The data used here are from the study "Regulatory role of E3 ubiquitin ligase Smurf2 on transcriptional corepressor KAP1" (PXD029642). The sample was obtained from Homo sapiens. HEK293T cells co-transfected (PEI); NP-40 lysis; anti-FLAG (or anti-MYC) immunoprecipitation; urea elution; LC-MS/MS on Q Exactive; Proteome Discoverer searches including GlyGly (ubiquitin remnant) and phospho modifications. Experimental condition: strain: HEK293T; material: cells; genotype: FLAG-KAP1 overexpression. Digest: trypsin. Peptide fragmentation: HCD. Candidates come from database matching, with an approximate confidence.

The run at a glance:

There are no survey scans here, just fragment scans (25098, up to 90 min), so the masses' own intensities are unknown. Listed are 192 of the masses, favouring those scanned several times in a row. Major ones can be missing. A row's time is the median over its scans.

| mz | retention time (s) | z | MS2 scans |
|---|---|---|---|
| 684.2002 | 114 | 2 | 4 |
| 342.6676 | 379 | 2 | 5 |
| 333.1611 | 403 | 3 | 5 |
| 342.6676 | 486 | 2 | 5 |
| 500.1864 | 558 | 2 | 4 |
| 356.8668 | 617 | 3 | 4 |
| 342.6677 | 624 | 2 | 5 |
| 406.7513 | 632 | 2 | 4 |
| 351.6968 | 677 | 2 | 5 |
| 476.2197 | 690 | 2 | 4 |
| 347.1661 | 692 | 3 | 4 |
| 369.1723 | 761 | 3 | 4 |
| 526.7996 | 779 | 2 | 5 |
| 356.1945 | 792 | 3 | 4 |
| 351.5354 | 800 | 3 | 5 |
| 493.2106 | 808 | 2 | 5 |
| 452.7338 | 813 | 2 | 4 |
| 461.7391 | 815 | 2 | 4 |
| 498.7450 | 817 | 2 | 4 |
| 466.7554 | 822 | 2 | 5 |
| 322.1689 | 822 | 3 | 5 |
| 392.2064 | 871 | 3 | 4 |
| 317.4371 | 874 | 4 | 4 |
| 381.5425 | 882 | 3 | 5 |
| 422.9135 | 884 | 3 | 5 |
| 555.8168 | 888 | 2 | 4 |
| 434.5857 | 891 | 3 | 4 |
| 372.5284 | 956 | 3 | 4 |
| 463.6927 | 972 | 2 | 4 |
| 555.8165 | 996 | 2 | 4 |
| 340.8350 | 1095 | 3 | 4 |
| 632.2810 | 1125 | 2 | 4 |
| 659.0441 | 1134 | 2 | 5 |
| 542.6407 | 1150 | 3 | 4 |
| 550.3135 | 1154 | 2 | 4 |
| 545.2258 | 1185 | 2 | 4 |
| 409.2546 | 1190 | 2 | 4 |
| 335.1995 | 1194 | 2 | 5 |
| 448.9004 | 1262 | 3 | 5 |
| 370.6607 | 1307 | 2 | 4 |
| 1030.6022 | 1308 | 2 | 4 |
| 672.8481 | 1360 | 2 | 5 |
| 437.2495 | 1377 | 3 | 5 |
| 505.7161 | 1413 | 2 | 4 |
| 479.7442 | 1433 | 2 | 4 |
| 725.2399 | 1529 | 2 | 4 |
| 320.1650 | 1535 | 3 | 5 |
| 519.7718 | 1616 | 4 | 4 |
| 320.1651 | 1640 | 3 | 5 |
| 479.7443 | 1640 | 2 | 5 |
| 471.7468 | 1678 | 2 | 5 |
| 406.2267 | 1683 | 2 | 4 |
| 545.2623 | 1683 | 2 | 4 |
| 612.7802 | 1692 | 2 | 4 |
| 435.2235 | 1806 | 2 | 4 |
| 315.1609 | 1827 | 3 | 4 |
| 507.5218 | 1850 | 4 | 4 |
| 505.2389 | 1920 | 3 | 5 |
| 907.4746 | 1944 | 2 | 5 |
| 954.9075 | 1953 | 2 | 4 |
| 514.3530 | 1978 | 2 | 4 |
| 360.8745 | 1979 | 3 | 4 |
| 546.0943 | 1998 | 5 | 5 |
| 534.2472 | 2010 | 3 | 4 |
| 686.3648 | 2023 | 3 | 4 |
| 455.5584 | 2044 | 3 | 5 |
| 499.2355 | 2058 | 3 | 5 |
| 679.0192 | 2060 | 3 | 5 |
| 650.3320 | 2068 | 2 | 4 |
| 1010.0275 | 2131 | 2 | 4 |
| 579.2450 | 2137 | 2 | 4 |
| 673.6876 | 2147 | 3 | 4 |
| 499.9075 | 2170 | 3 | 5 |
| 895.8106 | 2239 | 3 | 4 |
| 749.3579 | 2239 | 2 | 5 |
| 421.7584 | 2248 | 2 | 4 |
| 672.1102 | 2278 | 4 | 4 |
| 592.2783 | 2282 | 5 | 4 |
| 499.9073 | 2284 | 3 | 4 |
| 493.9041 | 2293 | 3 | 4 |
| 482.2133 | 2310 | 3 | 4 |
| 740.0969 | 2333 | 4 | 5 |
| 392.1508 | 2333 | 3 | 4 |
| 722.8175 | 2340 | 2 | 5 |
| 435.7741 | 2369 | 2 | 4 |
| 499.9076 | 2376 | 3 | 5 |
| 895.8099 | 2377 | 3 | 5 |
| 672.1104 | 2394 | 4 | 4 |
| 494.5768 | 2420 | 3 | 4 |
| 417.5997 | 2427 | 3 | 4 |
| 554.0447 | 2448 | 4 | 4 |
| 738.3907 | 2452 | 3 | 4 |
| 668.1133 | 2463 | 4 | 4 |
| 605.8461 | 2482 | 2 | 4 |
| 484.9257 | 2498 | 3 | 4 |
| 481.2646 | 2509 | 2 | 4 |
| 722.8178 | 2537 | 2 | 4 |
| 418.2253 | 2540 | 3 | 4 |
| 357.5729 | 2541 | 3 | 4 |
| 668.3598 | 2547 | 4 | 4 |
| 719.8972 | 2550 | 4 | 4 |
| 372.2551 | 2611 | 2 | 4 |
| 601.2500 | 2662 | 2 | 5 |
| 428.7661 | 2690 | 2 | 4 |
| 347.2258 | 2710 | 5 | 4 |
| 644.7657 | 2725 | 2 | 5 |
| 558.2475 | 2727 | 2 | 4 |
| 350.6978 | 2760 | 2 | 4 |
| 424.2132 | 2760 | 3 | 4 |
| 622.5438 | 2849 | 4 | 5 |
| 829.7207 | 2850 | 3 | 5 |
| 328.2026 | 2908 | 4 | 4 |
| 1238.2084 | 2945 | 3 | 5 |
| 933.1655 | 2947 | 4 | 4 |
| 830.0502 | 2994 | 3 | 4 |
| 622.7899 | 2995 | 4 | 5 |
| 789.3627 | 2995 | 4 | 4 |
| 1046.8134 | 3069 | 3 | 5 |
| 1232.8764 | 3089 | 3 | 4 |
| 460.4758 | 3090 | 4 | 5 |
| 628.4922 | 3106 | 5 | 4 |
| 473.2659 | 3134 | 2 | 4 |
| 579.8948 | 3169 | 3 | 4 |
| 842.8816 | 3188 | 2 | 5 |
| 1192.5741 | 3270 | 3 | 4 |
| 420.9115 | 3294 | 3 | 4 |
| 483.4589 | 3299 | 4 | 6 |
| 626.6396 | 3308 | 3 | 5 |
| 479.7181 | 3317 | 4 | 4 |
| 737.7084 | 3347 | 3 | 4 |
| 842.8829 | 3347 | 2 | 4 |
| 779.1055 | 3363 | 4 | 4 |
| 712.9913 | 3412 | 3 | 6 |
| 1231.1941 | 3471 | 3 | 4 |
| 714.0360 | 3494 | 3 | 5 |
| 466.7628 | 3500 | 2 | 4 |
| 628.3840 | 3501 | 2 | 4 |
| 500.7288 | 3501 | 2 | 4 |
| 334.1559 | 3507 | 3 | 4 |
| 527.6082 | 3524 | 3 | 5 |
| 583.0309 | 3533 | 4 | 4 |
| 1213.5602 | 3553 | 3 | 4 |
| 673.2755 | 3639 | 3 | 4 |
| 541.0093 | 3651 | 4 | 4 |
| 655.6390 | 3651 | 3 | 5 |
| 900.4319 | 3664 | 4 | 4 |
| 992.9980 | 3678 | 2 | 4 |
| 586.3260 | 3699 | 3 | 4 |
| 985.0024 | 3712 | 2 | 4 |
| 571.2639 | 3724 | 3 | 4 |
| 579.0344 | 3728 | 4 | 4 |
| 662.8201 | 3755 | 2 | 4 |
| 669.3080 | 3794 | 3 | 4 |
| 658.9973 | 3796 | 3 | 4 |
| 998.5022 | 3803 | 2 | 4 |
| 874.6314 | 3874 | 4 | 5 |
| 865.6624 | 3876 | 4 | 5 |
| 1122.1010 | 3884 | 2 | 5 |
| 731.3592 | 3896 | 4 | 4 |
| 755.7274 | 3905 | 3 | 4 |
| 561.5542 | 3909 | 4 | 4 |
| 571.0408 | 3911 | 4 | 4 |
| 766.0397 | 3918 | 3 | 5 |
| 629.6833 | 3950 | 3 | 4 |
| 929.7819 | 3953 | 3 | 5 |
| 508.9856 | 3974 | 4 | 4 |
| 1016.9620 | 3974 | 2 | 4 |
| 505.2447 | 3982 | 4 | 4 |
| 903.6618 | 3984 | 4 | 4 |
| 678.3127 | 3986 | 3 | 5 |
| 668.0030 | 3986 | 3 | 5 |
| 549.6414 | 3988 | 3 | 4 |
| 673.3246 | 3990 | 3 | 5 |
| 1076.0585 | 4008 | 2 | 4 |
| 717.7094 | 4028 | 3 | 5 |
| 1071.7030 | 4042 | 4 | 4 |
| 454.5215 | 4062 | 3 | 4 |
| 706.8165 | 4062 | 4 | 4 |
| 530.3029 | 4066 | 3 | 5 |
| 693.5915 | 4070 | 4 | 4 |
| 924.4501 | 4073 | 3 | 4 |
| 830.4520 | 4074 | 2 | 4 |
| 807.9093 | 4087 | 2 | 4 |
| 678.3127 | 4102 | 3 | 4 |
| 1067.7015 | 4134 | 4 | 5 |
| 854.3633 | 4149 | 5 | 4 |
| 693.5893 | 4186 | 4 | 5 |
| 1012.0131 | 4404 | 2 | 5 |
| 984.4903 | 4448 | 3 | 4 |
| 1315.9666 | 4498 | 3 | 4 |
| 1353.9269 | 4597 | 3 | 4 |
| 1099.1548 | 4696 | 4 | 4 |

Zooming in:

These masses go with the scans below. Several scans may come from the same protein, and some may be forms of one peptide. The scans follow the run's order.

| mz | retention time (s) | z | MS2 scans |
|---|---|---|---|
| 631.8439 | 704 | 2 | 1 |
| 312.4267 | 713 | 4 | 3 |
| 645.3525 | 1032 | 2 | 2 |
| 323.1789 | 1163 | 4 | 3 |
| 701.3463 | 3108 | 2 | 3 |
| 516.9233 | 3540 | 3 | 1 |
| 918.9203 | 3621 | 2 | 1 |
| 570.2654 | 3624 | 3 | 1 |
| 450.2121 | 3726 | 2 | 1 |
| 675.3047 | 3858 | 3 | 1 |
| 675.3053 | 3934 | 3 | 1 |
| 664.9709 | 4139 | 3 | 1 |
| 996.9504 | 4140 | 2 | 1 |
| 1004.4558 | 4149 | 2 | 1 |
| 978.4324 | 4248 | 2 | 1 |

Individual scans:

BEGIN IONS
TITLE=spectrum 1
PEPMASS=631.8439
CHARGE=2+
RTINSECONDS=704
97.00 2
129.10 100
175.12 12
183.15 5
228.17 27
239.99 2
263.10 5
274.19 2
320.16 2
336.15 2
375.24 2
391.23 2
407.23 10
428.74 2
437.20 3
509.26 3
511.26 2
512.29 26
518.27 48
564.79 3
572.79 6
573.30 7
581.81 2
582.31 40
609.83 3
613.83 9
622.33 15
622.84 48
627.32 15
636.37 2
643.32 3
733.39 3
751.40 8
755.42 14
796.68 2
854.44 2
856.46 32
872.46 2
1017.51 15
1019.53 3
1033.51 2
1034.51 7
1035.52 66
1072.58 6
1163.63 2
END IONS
Assignment: unassigned

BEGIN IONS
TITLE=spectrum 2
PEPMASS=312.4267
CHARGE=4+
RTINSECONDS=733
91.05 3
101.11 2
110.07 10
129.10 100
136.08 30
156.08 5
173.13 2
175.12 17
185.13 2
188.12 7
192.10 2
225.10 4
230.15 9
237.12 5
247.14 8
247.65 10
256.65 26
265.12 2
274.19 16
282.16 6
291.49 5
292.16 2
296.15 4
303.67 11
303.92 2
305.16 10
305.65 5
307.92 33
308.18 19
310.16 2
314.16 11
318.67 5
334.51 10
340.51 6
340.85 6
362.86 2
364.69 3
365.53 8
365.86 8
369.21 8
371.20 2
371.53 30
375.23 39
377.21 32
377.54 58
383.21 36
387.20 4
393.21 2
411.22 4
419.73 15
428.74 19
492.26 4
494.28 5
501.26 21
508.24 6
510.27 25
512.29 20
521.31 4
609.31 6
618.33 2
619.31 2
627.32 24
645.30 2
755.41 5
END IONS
Assignment: VKYTKDHTVR
Estimated probability: 0.99
Other contenders: none close
Protein: Transcription intermediary factor 1-beta (TRIM28, Q13263)
Labelled peaks: 101.11 is K immonium; 110.07 is H immonium; 136.08 is Y immonium; 175.12 is y1; 188.12 is y3++; 230.15 is int(TK); 237.12 is int(YT-CO); 247.65 is y4-H2O++; 256.65 is y4++; 265.12 is int(YT); 274.19 is y2; 291.49 is b7+++; 292.16 is int(KY); 305.16 is y5-H2O++; 305.65 is y5-NH3++; 307.92 is p-H2O++++; 308.18 is p-H2O++++ isotope; 314.16 is y5++; 340.51 is y8+++; 340.85 is y8+++ isotope; 369.21 is y6-H2O++; 375.23 is y3; 383.21 is y9+++; 393.21 is int(KYT); 419.73 is y7-H2O++; 428.74 is y7++; 494.28 is y4-H2O; 501.26 is y8-H2O++; 508.24 is int(YTKD); 510.27 is y8++; 512.29 is y4; 521.31 is int(KYTK); 609.31 is y5-H2O; 627.32 is y5; 755.41 is y6

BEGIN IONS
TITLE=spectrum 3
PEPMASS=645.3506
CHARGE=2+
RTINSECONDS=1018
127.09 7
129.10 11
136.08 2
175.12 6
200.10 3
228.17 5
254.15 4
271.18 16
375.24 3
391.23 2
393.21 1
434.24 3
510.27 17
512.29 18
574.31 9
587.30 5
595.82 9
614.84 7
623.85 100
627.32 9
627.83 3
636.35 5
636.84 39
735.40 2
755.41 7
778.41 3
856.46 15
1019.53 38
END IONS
Compared with scan 2, this peptide measures about 43.01 Da heavier. Recurring here: scan 2's y1, y3, y4, y5, y6 and y8++.
Assignment: VK(carb)YTKDHTVR
Estimated probability: 0.80
Other contenders: (carb)-VKYTKDHTVR 0.10
Protein: Transcription intermediary factor 1-beta (TRIM28, Q13263)
Labelled peaks for the leading candidate: 136.08 is Y immonium; 175.12 is y1; 254.15 is b2-NH3; 271.18 is b2; 375.24 is y3; 393.21 is int(YTK); 434.24 is b3; 510.27 is y8++; 512.29 is y4; 587.30 is y9-NH3++; 595.82 is y9++; 627.32 is y5; 636.84 is p-NH3++; 755.41 is y6; 778.41 is b6; 856.46 is y7; 1019.53 is y8

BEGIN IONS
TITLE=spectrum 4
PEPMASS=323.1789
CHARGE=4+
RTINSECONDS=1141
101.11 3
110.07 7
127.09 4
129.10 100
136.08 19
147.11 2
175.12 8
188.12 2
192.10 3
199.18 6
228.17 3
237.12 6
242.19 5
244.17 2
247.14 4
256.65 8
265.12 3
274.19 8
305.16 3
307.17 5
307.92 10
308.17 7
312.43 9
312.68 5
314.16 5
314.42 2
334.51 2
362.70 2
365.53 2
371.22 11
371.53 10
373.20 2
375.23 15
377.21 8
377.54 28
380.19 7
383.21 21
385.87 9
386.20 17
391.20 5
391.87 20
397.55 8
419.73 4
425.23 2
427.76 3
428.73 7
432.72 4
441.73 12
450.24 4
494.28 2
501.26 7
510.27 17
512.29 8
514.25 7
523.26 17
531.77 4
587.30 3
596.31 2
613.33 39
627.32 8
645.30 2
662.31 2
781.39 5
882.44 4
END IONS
Compared with scan 2, the neutral mass is about 43.01 Da heavier. Recurring here: that scan's y1, y2, y3, y3++, y4, y4++, y5 and y5++. Shifted by that mass, divided by the ion's charge: that scan's y7++ to 450.24, y8++ to 531.77, y9+++ to 397.55.
Assignment: VKYTK(carb)DHTVR
Estimated probability: 0.50
Other contenders: (carb)-VKYTKDHTVR 0.20; VK(carb)YTKDHTVR 0.15
Protein: Transcription intermediary factor 1-beta (TRIM28, Q13263)
Labelled peaks for the leading candidate: 101.11 is K immonium; 110.07 is H immonium; 136.08 is Y immonium; 175.12 is y1; 188.12 is y3++; 228.17 is b2; 256.65 is y4++; 274.19 is y2; 305.16 is y5-H2O++; 314.16 is y5++; 375.23 is y3; 391.20 is y6-NH3++; 397.55 is y9+++; 441.73 is y7-NH3++; 450.24 is y7++; 494.28 is y4-H2O; 512.29 is y4; 523.26 is y8-NH3++; 531.77 is y8++; 587.30 is y9-NH3++; 627.32 is y5; 781.39 is y6-NH3; 882.44 is y7-NH3

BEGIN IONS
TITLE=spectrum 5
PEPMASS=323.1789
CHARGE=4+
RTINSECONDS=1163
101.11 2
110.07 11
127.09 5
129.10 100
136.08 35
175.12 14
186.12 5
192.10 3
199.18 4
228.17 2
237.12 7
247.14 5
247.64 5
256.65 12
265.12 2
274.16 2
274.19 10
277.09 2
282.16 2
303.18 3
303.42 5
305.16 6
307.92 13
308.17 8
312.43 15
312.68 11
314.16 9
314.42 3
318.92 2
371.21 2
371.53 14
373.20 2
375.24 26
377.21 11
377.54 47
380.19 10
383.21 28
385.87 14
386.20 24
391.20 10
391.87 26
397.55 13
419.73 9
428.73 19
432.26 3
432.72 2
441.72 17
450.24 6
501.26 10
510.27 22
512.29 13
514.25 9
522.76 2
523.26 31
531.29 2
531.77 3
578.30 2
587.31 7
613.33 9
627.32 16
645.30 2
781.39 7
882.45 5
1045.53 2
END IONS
Compared with scan 2, the neutral mass is about 43.01 Da heavier. The peaks in common include that scan's y1, y2, y3, y4, y4++, y5 and y5++. Shifted by that mass, divided by the ion's charge: scan 2's y7++ to 450.24, y8++ to 531.77, y9+++ to 397.55.
Assignment: VKYTK(carb)DHTVR
Estimated probability: 0.75
Other contenders: VK(carb)YTKDHTVR 0.05; (carb)-VKYTKDHTVR 0.05
Protein: Transcription intermediary factor 1-beta (TRIM28, Q13263)
Labelled peaks for the leading candidate: 101.11 is K immonium; 110.07 is H immonium; 136.08 is Y immonium; 175.12 is y1; 228.17 is b2; 247.64 is y4-H2O++; 256.65 is y4++; 274.19 is y2; 305.16 is y5-H2O++; 314.16 is y5++; 318.92 is p-NH3++++; 375.24 is y3; 391.20 is y6-NH3++; 397.55 is y9+++; 441.72 is y7-NH3++; 450.24 is y7++; 512.29 is y4; 522.76 is y8-H2O++; 523.26 is y8-NH3++; 531.77 is y8++; 587.31 is y9-NH3++; 627.32 is y5; 781.39 is y6-NH3; 882.45 is y7-NH3

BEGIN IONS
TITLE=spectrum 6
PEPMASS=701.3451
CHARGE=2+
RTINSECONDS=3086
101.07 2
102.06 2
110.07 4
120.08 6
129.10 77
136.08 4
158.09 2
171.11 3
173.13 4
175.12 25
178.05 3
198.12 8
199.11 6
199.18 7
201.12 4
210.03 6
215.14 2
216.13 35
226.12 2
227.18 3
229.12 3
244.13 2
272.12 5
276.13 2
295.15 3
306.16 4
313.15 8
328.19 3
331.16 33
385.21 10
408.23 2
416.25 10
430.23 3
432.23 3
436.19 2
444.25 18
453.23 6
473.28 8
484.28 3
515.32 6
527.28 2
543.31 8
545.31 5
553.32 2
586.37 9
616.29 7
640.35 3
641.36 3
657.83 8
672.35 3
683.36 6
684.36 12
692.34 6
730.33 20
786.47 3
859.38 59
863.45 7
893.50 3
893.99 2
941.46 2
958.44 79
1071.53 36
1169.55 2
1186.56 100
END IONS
Assignment: SKDIVENYFMR
Estimated probability: 0.99
Other contenders: none close
Protein: Transcription intermediary factor 1-beta (TRIM28, Q13263)
Labelled peaks: 102.06 is E immonium; 120.08 is F immonium; 136.08 is Y immonium; 158.09 is y1-NH3; 175.12 is y1; 198.12 is b2-H2O; 199.11 is b2-NH3; 201.12 is int(DI-CO); 216.13 is b2; 229.12 is int(DI); 244.13 is int(KD); 306.16 is y2; 313.15 is b3-H2O; 328.19 is int(DIV); 331.16 is b3; 416.25 is a4; 444.25 is b4; 453.23 is y3; 515.32 is a5; 543.31 is b5; 616.29 is y4; 657.83 is y10++; 672.35 is b6; 692.34 is p-H2O++; 730.33 is y5; 859.38 is y6; 958.44 is y7; 1071.53 is y8; 1186.56 is y9

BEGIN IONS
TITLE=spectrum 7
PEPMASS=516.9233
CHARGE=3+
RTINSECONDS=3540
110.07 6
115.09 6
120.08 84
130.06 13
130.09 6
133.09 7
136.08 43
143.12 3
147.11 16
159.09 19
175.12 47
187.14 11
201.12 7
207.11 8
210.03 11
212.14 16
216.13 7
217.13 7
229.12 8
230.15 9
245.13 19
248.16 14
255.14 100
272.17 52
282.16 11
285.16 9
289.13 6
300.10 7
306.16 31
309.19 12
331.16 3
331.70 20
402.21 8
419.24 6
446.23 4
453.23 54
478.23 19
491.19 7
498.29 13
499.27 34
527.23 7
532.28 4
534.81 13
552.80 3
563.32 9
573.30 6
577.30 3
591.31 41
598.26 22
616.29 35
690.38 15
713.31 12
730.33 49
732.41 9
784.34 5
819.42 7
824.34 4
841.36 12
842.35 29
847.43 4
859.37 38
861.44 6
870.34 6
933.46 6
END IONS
Relative to scan 6, this peptide measures about 147.07 Da heavier. Shared peaks include scan 6's y1, y2, y3, y4, y5 and y6. Shifted by that mass: scan 6's b3 to 478.23 (b4 here), b4 to 591.31 (b5 here), b5 to 690.38 (b6 here), b6 to 819.42 (b7 here).
Assignment: FSKDIVENYFMR
Estimated probability: 0.99
Other contenders: none close
Protein: Transcription intermediary factor 1-beta (TRIM28, Q13263)
Labelled peaks: 120.08 is F immonium; 136.08 is Y immonium; 175.12 is y1; 201.12 is int(DI-CO); 207.11 is a2; 216.13 is int(SK); 229.12 is int(DI); 289.13 is y2-NH3; 306.16 is y2; 331.16 is int(SKD); 453.23 is y3; 478.23 is b4; 563.32 is a5; 573.30 is b5-H2O; 591.31 is b5; 616.29 is y4; 690.38 is b6; 713.31 is y5-NH3; 730.33 is y5; 819.42 is b7; 841.36 is y6-H2O; 842.35 is y6-NH3; 859.37 is y6; 933.46 is b8

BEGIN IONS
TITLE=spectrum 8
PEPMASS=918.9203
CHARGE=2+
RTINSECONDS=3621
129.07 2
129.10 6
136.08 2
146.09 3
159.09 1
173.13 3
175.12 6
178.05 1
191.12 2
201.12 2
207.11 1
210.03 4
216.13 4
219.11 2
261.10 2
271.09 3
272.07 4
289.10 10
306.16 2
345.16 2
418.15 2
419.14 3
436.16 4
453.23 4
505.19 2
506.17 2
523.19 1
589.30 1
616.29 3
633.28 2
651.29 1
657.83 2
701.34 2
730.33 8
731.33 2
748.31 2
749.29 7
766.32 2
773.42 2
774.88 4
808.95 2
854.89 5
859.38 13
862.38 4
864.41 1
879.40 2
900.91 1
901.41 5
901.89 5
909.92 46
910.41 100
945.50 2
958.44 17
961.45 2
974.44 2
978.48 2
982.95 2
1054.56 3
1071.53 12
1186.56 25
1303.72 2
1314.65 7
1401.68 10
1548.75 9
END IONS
Compared with scan 7, the neutral mass is about 288.08 Da heavier. The peaks in common include that scan's y1, y2, y3, y4, y5 and y6. Moved by the same mass: scan 7's b4 to 766.32 (b6 here), b5 to 879.40 (b7 here), b6 to 978.48 (b8 here).
Assignment: QC(cam)FSKDIVENYFMR
Estimated probability: 0.99
Other contenders: none close
Protein: Transcription intermediary factor 1-beta (TRIM28, Q13263)
Labelled peaks: 136.08 is Y immonium; 175.12 is y1; 216.13 is int(SK); 261.10 is a2; 271.09 is b2-H2O; 272.07 is b2-NH3; 289.10 is b2; 306.16 is y2; 418.15 is b3-H2O; 419.14 is b3-NH3; 436.16 is b3; 453.23 is y3; 505.19 is b4-H2O; 506.17 is b4-NH3; 523.19 is b4; 616.29 is y4; 633.28 is b5-H2O; 651.29 is b5; 657.83 is y10++; 701.34 is y11++; 730.33 is y5; 748.31 is b6-H2O; 749.29 is b6-NH3; 766.32 is b6; 774.88 is y12++; 854.89 is y13++; 859.38 is y6; 862.38 is b7-NH3; 879.40 is b7; 909.92 is p-H2O++; 910.41 is p-NH3++; 958.44 is y7; 961.45 is b8-NH3; 978.48 is b8; 1071.53 is y8; 1186.56 is y9; 1314.65 is y10; 1401.68 is y11; 1548.75 is y12

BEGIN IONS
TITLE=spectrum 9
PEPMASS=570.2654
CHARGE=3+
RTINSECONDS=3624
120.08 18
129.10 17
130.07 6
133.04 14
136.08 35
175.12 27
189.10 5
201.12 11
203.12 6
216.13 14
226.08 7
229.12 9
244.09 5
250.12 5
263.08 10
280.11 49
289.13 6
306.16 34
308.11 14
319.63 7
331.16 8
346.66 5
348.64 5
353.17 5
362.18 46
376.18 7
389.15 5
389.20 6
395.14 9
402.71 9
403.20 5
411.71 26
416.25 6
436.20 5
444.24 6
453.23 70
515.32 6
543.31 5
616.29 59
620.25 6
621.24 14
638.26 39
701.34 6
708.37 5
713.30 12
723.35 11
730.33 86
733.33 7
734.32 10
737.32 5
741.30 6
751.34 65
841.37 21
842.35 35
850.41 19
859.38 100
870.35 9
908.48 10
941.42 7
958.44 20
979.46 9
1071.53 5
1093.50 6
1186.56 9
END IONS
Against scan 8, this peptide measures about 128.05 Da lighter. Recurring here: that scan's y3, y4, y5, y6, y7, y8, y9 and y11++. Shifted by that mass: that scan's b3 to 308.11 (b2 here), b4 to 395.14 (b3 here), b6 to 638.26 (b5 here), b7 to 751.34 (b6 here), b8 to 850.41 (b7 here).
Assignment: C(cam)FSKDIVENYFMR
Estimated probability: 0.99
Other contenders: none close
Protein: Transcription intermediary factor 1-beta (TRIM28, Q13263)
Labelled peaks: 120.08 is F immonium; 133.04 is a1; 136.08 is Y immonium; 175.12 is y1; 201.12 is int(DI-CO); 216.13 is int(SK); 226.08 is int(EN-H2O); 229.12 is int(DI); 244.09 is int(EN); 280.11 is a2; 289.13 is y2-NH3; 306.16 is y2; 308.11 is b2; 319.63 is b5++; 331.16 is int(SKD); 376.18 is b6++; 395.14 is b3; 436.20 is y3-NH3; 444.24 is int(SKDI); 453.23 is y3; 616.29 is y4; 620.25 is b5-H2O; 621.24 is b5-NH3; 638.26 is b5; 701.34 is y11++; 713.30 is y5-NH3; 723.35 is a6; 730.33 is y5; 733.33 is b6-H2O; 734.32 is b6-NH3; 751.34 is b6; 841.37 is y6-H2O; 842.35 is y6-NH3; 850.41 is b7; 859.38 is y6; 941.42 is y7-NH3; 958.44 is y7; 979.46 is b8; 1071.53 is y8; 1093.50 is b9; 1186.56 is y9

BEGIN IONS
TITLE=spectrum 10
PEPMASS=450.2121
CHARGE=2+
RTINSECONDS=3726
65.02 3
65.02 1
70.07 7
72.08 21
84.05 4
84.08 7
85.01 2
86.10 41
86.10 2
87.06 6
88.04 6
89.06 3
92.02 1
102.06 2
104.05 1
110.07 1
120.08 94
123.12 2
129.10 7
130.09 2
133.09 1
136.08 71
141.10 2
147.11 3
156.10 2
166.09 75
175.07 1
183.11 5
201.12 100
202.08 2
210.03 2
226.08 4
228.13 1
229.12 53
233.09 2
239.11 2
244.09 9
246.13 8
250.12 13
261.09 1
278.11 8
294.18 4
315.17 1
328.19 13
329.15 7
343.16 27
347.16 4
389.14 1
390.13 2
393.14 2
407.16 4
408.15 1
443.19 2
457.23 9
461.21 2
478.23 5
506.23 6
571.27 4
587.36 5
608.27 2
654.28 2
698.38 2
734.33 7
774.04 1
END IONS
Assignment: DIVENYF
Estimated probability: 0.90
Other contenders: none close
Protein: Transcription intermediary factor 1-beta (TRIM28, Q13263)
Labelled peaks: 72.08 is V immonium; 84.05 is E-H2O immonium; 86.10 is L/I immonium; 87.06 is N immonium; 88.04 is a1; 102.06 is E immonium; 120.08 is F immonium; 136.08 is Y immonium; 166.09 is y1; 201.12 is a2; 226.08 is int(EN-H2O); 229.12 is b2; 244.09 is int(EN); 250.12 is int(NY-CO); 278.11 is int(NY); 328.19 is b3; 329.15 is y2; 343.16 is int(VEN); 389.14 is int(ENY-H2O); 407.16 is int(ENY); 443.19 is y3; 457.23 is b4; 506.23 is int(VENY); 571.27 is b5; 734.33 is b6

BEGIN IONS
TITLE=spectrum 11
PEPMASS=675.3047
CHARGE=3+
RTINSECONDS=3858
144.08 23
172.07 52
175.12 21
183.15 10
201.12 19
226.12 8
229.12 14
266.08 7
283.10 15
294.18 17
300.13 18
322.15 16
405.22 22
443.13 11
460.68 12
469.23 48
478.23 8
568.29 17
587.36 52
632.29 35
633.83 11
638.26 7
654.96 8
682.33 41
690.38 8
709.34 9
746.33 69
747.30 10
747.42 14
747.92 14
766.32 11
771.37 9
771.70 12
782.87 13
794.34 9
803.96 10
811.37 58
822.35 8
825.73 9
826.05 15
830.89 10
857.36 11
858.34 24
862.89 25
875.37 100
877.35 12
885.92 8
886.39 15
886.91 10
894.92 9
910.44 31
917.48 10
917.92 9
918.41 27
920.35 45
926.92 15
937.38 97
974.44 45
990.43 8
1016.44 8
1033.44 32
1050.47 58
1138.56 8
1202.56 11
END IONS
Assignment: (carb)-QQC(cam)FSKDIVENYFM(ox)R
Estimated probability: 0.85
Other contenders: none close
Protein: Transcription intermediary factor 1-beta (TRIM28, Q13263)
Labelled peaks: 144.08 is a1; 172.07 is b1; 175.12 is y1; 201.12 is int(DI-CO); 229.12 is int(DI); 283.10 is b2-NH3; 300.13 is b2; 322.15 is y2; 405.22 is y3-CH4SO; 443.13 is b3-NH3; 460.68 is b7-NH3++; 469.23 is y3; 478.23 is int(FSKD); 568.29 is y4-CH4SO; 632.29 is y4; 682.33 is y5-CH4SO; 709.34 is y11++; 746.33 is y5; 782.87 is y12++; 811.37 is y6-CH4SO; 822.35 is b6; 830.89 is y13-CH4SO++; 857.36 is y6-H2O; 858.34 is y6-NH3; 862.89 is y13++; 875.37 is y6; 894.92 is y14-CH4SO++; 910.44 is y7-CH4SO; 917.92 is y14-H2O++; 918.41 is y14-NH3++; 920.35 is b7-NH3; 926.92 is y14++; 937.38 is b7; 974.44 is y7; 1033.44 is b8-NH3; 1050.47 is b8; 1138.56 is y9-CH4SO; 1202.56 is y9

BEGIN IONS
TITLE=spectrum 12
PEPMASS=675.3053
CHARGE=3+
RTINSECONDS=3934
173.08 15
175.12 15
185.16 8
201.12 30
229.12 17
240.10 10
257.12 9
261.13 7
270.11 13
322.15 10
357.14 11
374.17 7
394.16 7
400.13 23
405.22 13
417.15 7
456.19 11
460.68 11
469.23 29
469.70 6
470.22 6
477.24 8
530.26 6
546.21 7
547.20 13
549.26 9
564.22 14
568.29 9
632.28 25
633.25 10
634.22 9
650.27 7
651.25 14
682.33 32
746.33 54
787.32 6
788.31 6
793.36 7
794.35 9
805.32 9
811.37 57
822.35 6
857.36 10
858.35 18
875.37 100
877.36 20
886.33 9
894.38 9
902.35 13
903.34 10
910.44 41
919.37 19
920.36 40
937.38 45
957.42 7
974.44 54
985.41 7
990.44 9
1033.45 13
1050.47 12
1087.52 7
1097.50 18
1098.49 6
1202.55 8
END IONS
Same precursor as scan 11. A modification may sit on another residue here, which would move the fragments between the two sites. Shared peaks include scan 11's y1, y2, y3, y4, y5, y6, y7 and y9.
Assignment: QQC(cam)FSK(carb)DIVENYFM(ox)R
Estimated probability: 0.90
Other contenders: none close
Protein: Transcription intermediary factor 1-beta (TRIM28, Q13263)
Labelled peaks: 175.12 is y1; 201.12 is int(DI-CO); 229.12 is int(DI); 240.10 is b2-NH3; 257.12 is b2; 322.15 is y2; 374.17 is int(SK(carb)D); 400.13 is b3-NH3; 405.22 is y3-CH4SO; 417.15 is b3; 460.68 is b7-NH3++; 469.23 is y3; 546.21 is b4-H2O; 547.20 is b4-NH3; 564.22 is b4; 568.29 is y4-CH4SO; 632.28 is y4; 651.25 is b5; 682.33 is y5-CH4SO; 746.33 is y5; 805.32 is b6-NH3; 811.37 is y6-CH4SO; 822.35 is b6; 857.36 is y6-H2O; 858.35 is y6-NH3; 875.37 is y6; 910.44 is y7-CH4SO; 919.37 is b7-H2O; 920.36 is b7-NH3; 937.38 is b7; 974.44 is y7; 1050.47 is b8; 1087.52 is y8; 1202.55 is y9

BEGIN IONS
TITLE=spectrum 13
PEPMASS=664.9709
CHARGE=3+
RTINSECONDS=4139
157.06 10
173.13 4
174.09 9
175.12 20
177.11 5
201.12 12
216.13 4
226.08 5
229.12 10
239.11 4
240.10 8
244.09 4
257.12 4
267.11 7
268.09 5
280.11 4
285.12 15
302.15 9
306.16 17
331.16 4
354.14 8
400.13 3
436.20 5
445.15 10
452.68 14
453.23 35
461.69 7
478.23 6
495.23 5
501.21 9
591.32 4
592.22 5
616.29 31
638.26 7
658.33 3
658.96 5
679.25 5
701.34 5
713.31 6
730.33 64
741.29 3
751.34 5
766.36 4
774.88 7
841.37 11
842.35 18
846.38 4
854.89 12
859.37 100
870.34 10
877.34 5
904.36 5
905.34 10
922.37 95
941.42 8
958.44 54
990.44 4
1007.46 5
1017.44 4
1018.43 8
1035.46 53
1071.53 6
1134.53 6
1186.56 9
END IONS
Compared with scan 8, this peptide measures about 156.06 Da heavier. The peaks in common include that scan's y5, y6, y7, y8, y9, y11++, y12++ and y13++. Shifted by that mass: scan 8's b2 to 445.15 (b3 here), b3 to 592.22 (b4 here), b4 to 679.25 (b5 here), b6 to 922.37 (b7 here), b7 to 1035.46 (b8 here).
Assignment: (fo)-QQC(cam)FSKDIVENYFMR
Estimated probability: 0.90
Other contenders: none close
Protein: Transcription intermediary factor 1-beta (TRIM28, Q13263)
Labelled peaks: 157.06 is b1; 175.12 is y1; 201.12 is int(DI-CO); 216.13 is int(SK); 226.08 is int(EN-H2O); 229.12 is int(DI); 244.09 is int(EN); 257.12 is a2; 267.11 is b2-H2O; 268.09 is b2-NH3; 285.12 is b2; 306.16 is y2; 331.16 is int(SKD); 436.20 is y3-NH3; 445.15 is b3; 452.68 is b7-H2O++; 453.23 is y3; 461.69 is b7++; 478.23 is int(FSKD); 592.22 is b4; 616.29 is y4; 658.96 is p-H2O+++; 679.25 is b5; 701.34 is y11++; 713.31 is y5-NH3; 730.33 is y5; 766.36 is y12-NH3++; 774.88 is y12++; 841.37 is y6-H2O; 842.35 is y6-NH3; 846.38 is y13-NH3++; 854.89 is y13++; 859.37 is y6; 904.36 is b7-H2O; 905.34 is b7-NH3; 922.37 is b7; 941.42 is y7-NH3; 958.44 is y7; 1007.46 is a8; 1017.44 is b8-H2O; 1018.43 is b8-NH3; 1035.46 is b8; 1071.53 is y8; 1134.53 is b9; 1186.56 is y9

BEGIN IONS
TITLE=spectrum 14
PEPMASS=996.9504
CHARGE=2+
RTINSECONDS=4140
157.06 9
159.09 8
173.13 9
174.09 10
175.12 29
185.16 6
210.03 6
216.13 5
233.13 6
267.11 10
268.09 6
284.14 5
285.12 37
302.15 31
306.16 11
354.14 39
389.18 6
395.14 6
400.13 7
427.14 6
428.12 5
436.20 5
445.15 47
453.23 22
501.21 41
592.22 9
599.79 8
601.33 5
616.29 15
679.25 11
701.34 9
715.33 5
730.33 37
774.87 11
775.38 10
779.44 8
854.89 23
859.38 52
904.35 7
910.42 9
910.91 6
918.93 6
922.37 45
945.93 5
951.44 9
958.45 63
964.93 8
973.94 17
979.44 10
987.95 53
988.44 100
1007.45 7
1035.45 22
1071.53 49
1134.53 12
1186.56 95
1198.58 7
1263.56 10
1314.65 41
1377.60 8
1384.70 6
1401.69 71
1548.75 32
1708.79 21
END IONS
The same neutral mass as scan 13, in a different charge state and at about the same time. Shared peaks include that scan's y5, y6, y7, y8, y9, y11++, y12++ and y13++.
Assignment: (fo)-QQC(cam)FSKDIVENYFMR
Estimated probability: 0.85
Other contenders: none close
Protein: Transcription intermediary factor 1-beta (TRIM28, Q13263)
Labelled peaks: 157.06 is b1; 175.12 is y1; 216.13 is int(SK); 267.11 is b2-H2O; 268.09 is b2-NH3; 285.12 is b2; 306.16 is y2; 395.14 is int(C(cam)FS); 427.14 is b3-H2O; 428.12 is b3-NH3; 436.20 is y3-NH3; 445.15 is b3; 453.23 is y3; 592.22 is b4; 616.29 is y4; 679.25 is b5; 701.34 is y11++; 730.33 is y5; 774.87 is y12++; 854.89 is y13++; 859.38 is y6; 910.42 is y14-NH3++; 918.93 is y14++; 922.37 is b7; 958.45 is y7; 987.95 is p-H2O++; 988.44 is p-NH3++; 1007.45 is a8; 1035.45 is b8; 1071.53 is y8; 1134.53 is b9; 1186.56 is y9; 1263.56 is b10; 1314.65 is y10; 1377.60 is b11; 1401.69 is y11; 1548.75 is y12; 1708.79 is y13

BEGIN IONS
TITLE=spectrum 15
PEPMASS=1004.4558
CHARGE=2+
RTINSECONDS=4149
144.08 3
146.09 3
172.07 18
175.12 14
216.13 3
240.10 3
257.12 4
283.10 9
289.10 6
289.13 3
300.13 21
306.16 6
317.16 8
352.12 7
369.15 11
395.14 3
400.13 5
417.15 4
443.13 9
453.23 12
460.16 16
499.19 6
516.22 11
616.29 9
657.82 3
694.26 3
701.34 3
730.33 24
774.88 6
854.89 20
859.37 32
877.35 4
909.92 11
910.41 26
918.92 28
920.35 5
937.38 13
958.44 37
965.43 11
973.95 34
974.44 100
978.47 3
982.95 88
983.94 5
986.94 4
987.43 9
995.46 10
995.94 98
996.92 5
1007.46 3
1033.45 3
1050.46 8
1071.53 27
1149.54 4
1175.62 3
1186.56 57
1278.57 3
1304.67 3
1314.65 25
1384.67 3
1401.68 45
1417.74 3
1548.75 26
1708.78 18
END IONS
Relative to scan 11, this peptide measures about 16.00 Da lighter. Shared peaks include scan 11's b1, b2, b7, b8 and y1. Shifted by that mass: that scan's y2 to 306.16, y3 to 453.23, y4 to 616.29, y5 to 730.33, y6 to 859.37.
Assignment: (carb)-QQC(cam)FSKDIVENYFMR
Estimated probability: 0.85
Other contenders: none close
Protein: Transcription intermediary factor 1-beta (TRIM28, Q13263)
Labelled peaks: 144.08 is a1; 172.07 is b1; 175.12 is y1; 216.13 is int(SK); 283.10 is b2-NH3; 289.10 is int(QC(cam)); 289.13 is y2-NH3; 300.13 is b2; 306.16 is y2; 395.14 is int(C(cam)FS); 443.13 is b3-NH3; 453.23 is y3; 460.16 is b3; 616.29 is y4; 657.82 is y10++; 694.26 is b5; 701.34 is y11++; 730.33 is y5; 774.88 is y12++; 854.89 is y13++; 859.37 is y6; 909.92 is y14-H2O++; 910.41 is y14-NH3++; 918.92 is y14++; 920.35 is b7-NH3; 937.38 is b7; 958.44 is y7; 995.94 is p-NH3++; 1033.45 is b8-NH3; 1050.46 is b8; 1071.53 is y8; 1149.54 is b9; 1186.56 is y9; 1278.57 is b10; 1314.65 is y10; 1401.68 is y11; 1548.75 is y12; 1708.78 is y13

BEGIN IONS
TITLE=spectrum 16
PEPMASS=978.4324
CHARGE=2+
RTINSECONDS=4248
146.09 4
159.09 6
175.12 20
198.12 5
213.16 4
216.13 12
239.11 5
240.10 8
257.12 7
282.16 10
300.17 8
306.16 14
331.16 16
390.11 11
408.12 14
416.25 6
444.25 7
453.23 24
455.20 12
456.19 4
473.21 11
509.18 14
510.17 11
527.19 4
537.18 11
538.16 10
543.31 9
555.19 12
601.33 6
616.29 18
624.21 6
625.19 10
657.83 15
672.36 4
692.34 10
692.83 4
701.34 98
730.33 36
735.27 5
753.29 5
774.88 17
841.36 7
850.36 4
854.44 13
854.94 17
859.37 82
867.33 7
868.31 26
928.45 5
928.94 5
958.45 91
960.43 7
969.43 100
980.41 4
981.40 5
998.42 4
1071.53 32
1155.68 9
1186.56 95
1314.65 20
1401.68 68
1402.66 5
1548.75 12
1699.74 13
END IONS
Relative to scan 14, the neutral mass is about 37.04 Da lighter. Recurring here: scan 14's y7, y8, y9, y10, y11, y11++, y12 and y12++. Shifted by that mass: that scan's b3 to 408.12, b4 to 555.19, b8 to 998.42.
Assignment: QQC(triox)FSKDIVENYFMR
Estimated probability: 0.90
Other contenders: none close
Protein: Transcription intermediary factor 1-beta (TRIM28, Q13263)
Labelled peaks: 175.12 is y1; 198.12 is int(SK-H2O); 213.16 is int(IV); 216.13 is int(SK); 239.11 is b2-H2O; 240.10 is b2-NH3; 257.12 is b2; 306.16 is y2; 331.16 is int(SKD); 390.11 is b3-H2O; 408.12 is b3; 444.25 is int(SKDI); 453.23 is y3; 527.19 is a4; 537.18 is b4-H2O; 538.16 is b4-NH3; 555.19 is b4; 616.29 is y4; 624.21 is b5-H2O; 625.19 is b5-NH3; 657.83 is y10++; 692.34 is y11-H2O++; 692.83 is y11-NH3++; 701.34 is y11++; 730.33 is y5; 753.29 is b6-NH3; 774.88 is y12++; 841.36 is y6-H2O; 859.37 is y6; 867.33 is b7-H2O; 868.31 is b7-NH3; 958.45 is y7; 969.43 is p-H2O++; 980.41 is b8-H2O; 981.40 is b8-NH3; 998.42 is b8; 1071.53 is y8; 1186.56 is y9; 1314.65 is y10; 1401.68 is y11; 1548.75 is y12; 1699.74 is y13

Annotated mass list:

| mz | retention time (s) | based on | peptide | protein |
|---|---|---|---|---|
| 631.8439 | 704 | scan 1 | unknown | - |
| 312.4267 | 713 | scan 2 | VKYTKDHTVR | TRIM28 |
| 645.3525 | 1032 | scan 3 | VK(carb)YTKDHTVR (site uncertain) | TRIM28 |
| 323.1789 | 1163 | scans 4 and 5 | VKYTK(carb)DHTVR (site uncertain) | TRIM28 |
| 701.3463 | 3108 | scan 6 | SKDIVENYFMR | TRIM28 |
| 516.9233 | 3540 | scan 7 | FSKDIVENYFMR | TRIM28 |
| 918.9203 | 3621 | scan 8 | QC(cam)FSKDIVENYFMR | TRIM28 |
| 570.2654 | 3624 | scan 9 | C(cam)FSKDIVENYFMR | TRIM28 |
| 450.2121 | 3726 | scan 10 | DIVENYF | TRIM28 |
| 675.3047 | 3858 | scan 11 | (carb)-QQC(cam)FSKDIVENYFM(ox)R | TRIM28 |
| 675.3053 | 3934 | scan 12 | QQC(cam)FSK(carb)DIVENYFM(ox)R | TRIM28 |
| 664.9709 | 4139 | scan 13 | (fo)-QQC(cam)FSKDIVENYFMR | TRIM28 |
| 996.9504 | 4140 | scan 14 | (fo)-QQC(cam)FSKDIVENYFMR | TRIM28 |
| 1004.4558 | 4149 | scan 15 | (carb)-QQC(cam)FSKDIVENYFMR | TRIM28 |
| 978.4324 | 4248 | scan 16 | QQC(triox)FSKDIVENYFMR | TRIM28 |

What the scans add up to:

- Scans 2, 3, 4, 5, 6, 7, 8, 9, 10, 11, 12, 13, 14, 15 and 16: 7 peptides of Transcription intermediary factor 1-beta (TRIM28, Q13263). These scans cover residues 122-136 and 184-193 of its 835 residues.